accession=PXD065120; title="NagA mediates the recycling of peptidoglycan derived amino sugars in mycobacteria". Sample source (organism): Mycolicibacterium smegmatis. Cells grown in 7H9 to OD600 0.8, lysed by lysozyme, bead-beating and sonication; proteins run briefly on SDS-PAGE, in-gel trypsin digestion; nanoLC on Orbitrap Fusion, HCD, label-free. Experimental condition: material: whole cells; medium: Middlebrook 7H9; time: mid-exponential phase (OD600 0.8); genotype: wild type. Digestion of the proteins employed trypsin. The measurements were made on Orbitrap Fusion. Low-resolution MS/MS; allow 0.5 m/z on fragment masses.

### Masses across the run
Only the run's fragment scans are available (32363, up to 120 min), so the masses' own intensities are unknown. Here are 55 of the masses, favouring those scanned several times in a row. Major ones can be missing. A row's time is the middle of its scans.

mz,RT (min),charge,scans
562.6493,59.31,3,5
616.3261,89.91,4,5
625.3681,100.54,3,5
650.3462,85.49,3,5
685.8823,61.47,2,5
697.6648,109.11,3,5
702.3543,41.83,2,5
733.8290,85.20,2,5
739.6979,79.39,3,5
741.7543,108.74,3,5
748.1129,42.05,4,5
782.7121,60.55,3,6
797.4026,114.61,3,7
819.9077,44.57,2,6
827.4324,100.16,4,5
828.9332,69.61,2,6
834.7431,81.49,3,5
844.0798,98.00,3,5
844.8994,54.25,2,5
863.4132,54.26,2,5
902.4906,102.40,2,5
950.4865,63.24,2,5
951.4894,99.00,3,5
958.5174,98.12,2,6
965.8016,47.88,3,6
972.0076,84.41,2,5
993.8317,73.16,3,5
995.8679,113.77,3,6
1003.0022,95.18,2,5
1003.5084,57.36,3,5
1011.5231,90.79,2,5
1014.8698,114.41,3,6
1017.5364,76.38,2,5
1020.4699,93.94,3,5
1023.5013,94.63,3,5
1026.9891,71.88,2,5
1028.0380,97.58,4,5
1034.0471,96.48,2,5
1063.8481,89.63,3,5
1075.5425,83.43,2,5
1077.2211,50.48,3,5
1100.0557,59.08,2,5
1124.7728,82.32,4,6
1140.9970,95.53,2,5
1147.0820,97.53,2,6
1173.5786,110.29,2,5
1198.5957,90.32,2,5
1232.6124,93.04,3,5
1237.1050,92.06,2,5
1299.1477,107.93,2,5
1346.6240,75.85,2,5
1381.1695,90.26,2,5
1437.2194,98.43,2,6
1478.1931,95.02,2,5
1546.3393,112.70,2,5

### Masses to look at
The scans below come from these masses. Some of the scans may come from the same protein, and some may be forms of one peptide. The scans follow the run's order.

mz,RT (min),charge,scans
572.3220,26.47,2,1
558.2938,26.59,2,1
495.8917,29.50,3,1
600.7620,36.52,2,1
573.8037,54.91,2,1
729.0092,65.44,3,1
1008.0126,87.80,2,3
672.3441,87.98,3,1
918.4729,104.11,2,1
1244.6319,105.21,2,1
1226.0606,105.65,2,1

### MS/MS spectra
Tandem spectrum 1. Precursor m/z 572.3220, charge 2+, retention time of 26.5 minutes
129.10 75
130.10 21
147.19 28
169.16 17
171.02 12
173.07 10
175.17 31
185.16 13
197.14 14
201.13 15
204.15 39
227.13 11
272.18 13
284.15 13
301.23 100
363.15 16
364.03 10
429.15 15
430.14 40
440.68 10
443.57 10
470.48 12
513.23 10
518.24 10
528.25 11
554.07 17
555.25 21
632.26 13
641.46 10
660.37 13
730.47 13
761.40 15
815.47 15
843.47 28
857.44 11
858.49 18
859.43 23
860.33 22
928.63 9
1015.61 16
First choice: KSATDIGGLPGK (very strong, 99%)
Peak labels:
| m/z | ion |
|---|---|
| 301.23 | y3 |
| 129.10 | y1-H2O |
| 204.15 | y2 |
| 843.47 | b9 |
| 147.19 | y1 |
| 1015.61 | y11 |
| 815.47 | a9 |
| 730.47 | b8 |
| 284.15 | y3-NH3 |
| 528.25 | y6 |
| 857.44 | y9 |
| 641.46 | y7 |
| 928.63 | y10 |

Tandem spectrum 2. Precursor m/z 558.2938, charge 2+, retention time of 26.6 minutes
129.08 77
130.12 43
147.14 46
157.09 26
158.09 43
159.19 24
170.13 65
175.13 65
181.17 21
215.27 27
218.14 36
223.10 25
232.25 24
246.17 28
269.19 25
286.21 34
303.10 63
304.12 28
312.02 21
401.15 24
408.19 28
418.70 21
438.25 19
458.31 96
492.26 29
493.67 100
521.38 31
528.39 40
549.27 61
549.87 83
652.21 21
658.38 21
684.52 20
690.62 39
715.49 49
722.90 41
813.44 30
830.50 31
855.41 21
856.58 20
First choice: ERDGLLEAGR (very strong, 99%)
Peak labels:
| m/z | ion |
|---|---|
| 458.31 | b4 |
| 175.13 | y1 |
| 303.10 | y3 |
| 549.27 | p-H2O++ |
| 715.49 | y7 |
| 286.21 | b2 |
| 830.50 | y8 |
| 813.44 | b7 |
| 157.09 | y1-H2O |
| 269.19 | b2-NH3 |
| 232.25 | y2 |
| 401.15 | b3 |
| 658.38 | y6 |
| 684.52 | b6 |

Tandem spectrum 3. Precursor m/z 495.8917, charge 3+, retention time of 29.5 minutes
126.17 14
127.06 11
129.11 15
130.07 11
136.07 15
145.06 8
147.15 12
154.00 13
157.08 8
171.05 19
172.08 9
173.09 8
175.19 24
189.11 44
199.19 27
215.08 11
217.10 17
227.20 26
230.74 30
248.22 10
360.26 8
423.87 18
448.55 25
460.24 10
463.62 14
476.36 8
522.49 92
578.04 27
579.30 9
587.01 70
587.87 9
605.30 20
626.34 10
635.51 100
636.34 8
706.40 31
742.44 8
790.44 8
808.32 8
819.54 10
First choice: SEPEFAYSDRER (very strong, 99%)
Peak labels:
| m/z | ion |
|---|---|
| 635.51 | y10++ |
| 522.49 | y8++ |
| 587.01 | y9++ |
| 189.11 | a2 |
| 230.74 | y3++ |
| 448.55 | y7++ |
| 175.19 | y1 |
| 217.10 | b2 |
| 136.07 | immonium Y |
| 460.24 | y3 |
| 808.32 | y6-NH3 |
| 157.08 | y1-H2O |

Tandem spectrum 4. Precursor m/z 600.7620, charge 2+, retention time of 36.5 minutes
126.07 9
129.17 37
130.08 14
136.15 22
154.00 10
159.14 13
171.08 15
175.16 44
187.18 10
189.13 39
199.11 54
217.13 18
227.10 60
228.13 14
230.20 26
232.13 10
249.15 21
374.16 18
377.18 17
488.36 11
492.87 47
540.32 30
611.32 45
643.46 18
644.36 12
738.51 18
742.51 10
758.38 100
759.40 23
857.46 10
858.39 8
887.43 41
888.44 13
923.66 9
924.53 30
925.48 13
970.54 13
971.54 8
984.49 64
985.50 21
Against scan 3, the neutral mass is about 285.14 Da lighter. Shared peaks include that scan's b2 and y1. Shifted by that mass, divided by the ion's charge: that scan's y10++ to 492.87 (y8++ here).
First choice: SEPEFAYSDR (very strong, 99%)
Peak labels:
| m/z | ion |
|---|---|
| 758.38 | y6 |
| 984.49 | y8 |
| 199.11 | b2-H2O |
| 492.87 | y8++ |
| 611.32 | y5 |
| 175.16 | y1 |
| 887.43 | y7 |
| 189.13 | a2 |
| 540.32 | y4 |
| 759.40 | y6 M+1 |
| 136.15 | immonium Y |
| 985.50 | y8 M+1 |
| 217.13 | b2 |
| 377.18 | y3 |
| 888.44 | y7 M+1 |

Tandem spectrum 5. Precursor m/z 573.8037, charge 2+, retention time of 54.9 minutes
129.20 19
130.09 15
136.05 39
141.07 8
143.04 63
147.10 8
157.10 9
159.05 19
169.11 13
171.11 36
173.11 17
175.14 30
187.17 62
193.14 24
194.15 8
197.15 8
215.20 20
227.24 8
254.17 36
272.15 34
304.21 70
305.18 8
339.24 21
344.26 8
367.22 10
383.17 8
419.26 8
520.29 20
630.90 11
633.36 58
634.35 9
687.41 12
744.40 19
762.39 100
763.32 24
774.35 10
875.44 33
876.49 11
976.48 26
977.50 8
First choice: GLTIELTDER (very strong, 99%)
Peak labels:
| m/z | ion |
|---|---|
| 762.39 | y6 |
| 304.21 | y2 |
| 143.04 | a2 |
| 633.36 | y5 |
| 254.17 | b3-H2O |
| 171.11 | b2 |
| 272.15 | b3 |
| 875.44 | y7 |
| 175.14 | y1 |
| 976.48 | y8 |
| 763.32 | y6 M+1 |
| 520.29 | y4 |
| 744.40 | y6-H2O |
| 876.49 | y7 M+1 |
| 367.22 | b4-H2O |
| 157.10 | y1-H2O |
| 634.35 | y5 M+1 |
| 977.50 | y8 M+1 |
| 419.26 | y3 |

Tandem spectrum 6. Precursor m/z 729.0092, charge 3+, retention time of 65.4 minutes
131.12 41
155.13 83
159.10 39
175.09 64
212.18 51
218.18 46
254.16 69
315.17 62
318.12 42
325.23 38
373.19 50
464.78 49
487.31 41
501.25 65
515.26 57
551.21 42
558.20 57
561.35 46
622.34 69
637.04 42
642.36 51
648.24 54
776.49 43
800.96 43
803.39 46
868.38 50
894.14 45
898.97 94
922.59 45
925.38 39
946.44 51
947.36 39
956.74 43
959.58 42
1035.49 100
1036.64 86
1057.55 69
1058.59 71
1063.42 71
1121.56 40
First choice: RDDNFQTSVPGVFVAGDM(+15.99)GR picked at isotope +1 (strong, 90%)
Peak labels:
| m/z | ion |
|---|---|
| 1063.42 | b9 |
| 622.34 | y6 |
| 501.25 | b4 |
| 175.09 | y1 |
| 648.24 | b5 |
| 868.38 | y8 |
| 561.35 | y11++ |
| 956.74 | y18++ |
| 551.21 | y5 |
| 1121.56 | y11 |

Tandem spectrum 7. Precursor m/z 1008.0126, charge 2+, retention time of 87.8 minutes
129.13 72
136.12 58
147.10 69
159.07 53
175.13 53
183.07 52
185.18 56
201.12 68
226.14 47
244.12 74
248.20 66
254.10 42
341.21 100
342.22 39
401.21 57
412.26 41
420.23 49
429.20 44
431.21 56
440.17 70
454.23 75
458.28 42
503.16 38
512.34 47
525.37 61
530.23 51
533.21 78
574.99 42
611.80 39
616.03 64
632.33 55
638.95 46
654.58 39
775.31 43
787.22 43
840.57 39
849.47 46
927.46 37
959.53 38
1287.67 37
First choice: VTAEEVVDDVVKDTAEAPK (strong, 90%)
Peak labels:
| m/z | ion |
|---|---|
| 244.12 | y2 or a3 |
| 129.13 | y1-H2O |
| 147.10 | y1 |
| 201.12 | b2 |
| 401.21 | b4 |
| 183.07 | b2-H2O |
| 530.23 | b5 |
| 226.14 | y2-H2O |
| 254.10 | b3-H2O |
| 1287.67 | y12 |

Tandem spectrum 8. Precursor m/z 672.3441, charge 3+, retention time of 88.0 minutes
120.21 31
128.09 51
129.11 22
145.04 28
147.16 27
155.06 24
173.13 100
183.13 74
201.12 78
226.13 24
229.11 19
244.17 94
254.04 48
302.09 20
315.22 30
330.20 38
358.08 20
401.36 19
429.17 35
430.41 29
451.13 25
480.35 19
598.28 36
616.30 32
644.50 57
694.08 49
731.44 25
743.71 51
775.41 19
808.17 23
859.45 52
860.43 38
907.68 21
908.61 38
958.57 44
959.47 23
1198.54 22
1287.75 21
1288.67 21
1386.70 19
The same neutral mass as scan 7, at another charge and at about the same time. Shared peaks include that scan's b2, b4, y1 and y12.
First choice: VTAEEVVDDVVKDTAEAPK (very strong, 99%)
Peak labels:
| m/z | ion |
|---|---|
| 173.13 | a2 |
| 244.17 | y2 |
| 201.12 | b2 |
| 183.13 | b2-H2O |
| 644.50 | y12++ |
| 859.45 | y8 |
| 743.71 | y14++ |
| 694.08 | y13++ |
| 958.57 | y9 or y18++ |
| 616.30 | y6 |
| 315.22 | y3 |
| 147.16 | y1 |
| 731.44 | y7 |
| 226.13 | y2-H2O |
| 808.17 | y15++ |
| 1288.67 | y12 M+1 |
| 1287.75 | y12 |
| 401.36 | b4 |
| 1386.70 | y13 |

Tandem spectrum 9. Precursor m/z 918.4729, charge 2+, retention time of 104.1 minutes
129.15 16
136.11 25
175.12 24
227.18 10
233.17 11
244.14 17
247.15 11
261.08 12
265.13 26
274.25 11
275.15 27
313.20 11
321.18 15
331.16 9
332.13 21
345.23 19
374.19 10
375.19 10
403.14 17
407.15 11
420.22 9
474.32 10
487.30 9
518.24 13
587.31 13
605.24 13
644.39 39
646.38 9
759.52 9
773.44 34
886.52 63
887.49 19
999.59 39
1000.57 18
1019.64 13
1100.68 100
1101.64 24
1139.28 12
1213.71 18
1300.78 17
First choice: EYGADSITILEGLEAVR (very strong, 99%)
Peak labels:
| m/z | ion |
|---|---|
| 1100.68 | y10 |
| 886.52 | y8 |
| 999.59 | y9 |
| 644.39 | y6 |
| 773.44 | y7 |
| 275.15 | b2-H2O |
| 265.13 | a2 |
| 136.11 | immonium Y |
| 1101.64 | y10 M+1 |
| 175.12 | y1 |
| 332.13 | b3-H2O |
| 887.49 | y8 M+1 |
| 345.23 | y3 |
| 1213.71 | y11 |
| 1000.57 | y9 M+1 |
| 1300.78 | y12 |
| 403.14 | b4-H2O |
| 518.24 | b5-H2O |
| 605.24 | b6-H2O |
| 587.31 | y5 |
| 274.25 | y2 |
| 474.32 | y4 |

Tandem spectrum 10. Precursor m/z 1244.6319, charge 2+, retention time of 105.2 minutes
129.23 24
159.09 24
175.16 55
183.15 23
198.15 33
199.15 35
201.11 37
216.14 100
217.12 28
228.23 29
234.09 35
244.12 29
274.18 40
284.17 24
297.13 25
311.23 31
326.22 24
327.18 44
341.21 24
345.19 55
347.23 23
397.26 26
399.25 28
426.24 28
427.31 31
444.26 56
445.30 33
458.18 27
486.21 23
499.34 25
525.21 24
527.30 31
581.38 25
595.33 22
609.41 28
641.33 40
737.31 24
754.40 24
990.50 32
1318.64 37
First choice: NTEVQSIITALGTGIHDEFDISK (strong, 90%)
Peak labels:
| m/z | ion |
|---|---|
| 216.14 | b2 |
| 444.26 | b4 |
| 345.19 | b3 |
| 327.18 | b3-H2O |
| 641.33 | b6-H2O |
| 1318.64 | y12 |
| 199.15 | b2-NH3 |
| 234.09 | y2 |
| 198.15 | b2-H2O |
| 990.50 | y8 |
| 427.31 | b4-NH3 |
| 426.24 | b4-H2O |
| 609.41 | y5 |
| 754.40 | b7-H2O |
| 129.23 | y1-H2O |
| 347.23 | y3 |

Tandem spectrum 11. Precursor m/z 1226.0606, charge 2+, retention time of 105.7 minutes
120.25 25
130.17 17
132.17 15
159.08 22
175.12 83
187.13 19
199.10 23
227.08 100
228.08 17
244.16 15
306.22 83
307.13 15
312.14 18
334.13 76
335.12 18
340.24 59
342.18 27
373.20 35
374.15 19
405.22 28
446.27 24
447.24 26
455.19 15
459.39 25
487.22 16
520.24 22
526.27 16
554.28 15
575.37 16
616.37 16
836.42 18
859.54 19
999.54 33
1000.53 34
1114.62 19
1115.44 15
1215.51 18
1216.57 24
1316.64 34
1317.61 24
First choice: FWADPEIFETTDYNFETVAR (very strong, 99%)
Peak labels:
| m/z | ion |
|---|---|
| 175.12 | y1 |
| 306.22 | a2 |
| 334.13 | b2 |
| 1316.64 | y11 |
| 999.54 | y8 |
| 405.22 | b3 |
| 446.27 | y4 |
| 1317.61 | y11 M+1 |
| 520.24 | b4 |
| 159.08 | immonium W |
| 859.54 | b7 |
| 1114.62 | y9 |
| 1215.51 | y10 |
| 836.42 | y7 |
| 575.37 | y5 |
| 1115.44 | y9 M+1 |

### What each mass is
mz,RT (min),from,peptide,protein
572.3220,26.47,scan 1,KSATDIGGLPGK,gyrB
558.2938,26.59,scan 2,ERDGLLEAGR,gyrB
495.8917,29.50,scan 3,SEPEFAYSDRER,gyrB
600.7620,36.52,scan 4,SEPEFAYSDR,gyrB
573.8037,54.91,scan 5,GLTIELTDER,gyrB
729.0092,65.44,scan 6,RDDNFQTSVPGVFVAGDM(+15.99)GR picked at isotope +1,"Glutamate synthase, small subunit (A0R683)"
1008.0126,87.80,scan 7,VTAEEVVDDVVKDTAEAPK,gyrB
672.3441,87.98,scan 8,VTAEEVVDDVVKDTAEAPK,gyrB
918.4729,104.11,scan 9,EYGADSITILEGLEAVR,gyrB
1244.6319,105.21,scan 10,NTEVQSIITALGTGIHDEFDISK,gyrB
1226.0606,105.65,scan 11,FWADPEIFETTDYNFETVAR,gyrB

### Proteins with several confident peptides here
- Scans 1, 2, 3, 4, 5, 7, 8, 9, 10 and 11: 9 peptides of DNA gyrase subunit B (gyrB, A0QNE0). These scans cover residues 11-27, 173-192, 203-231, 430-441, 499-521 and 576-595 of its 675 residues.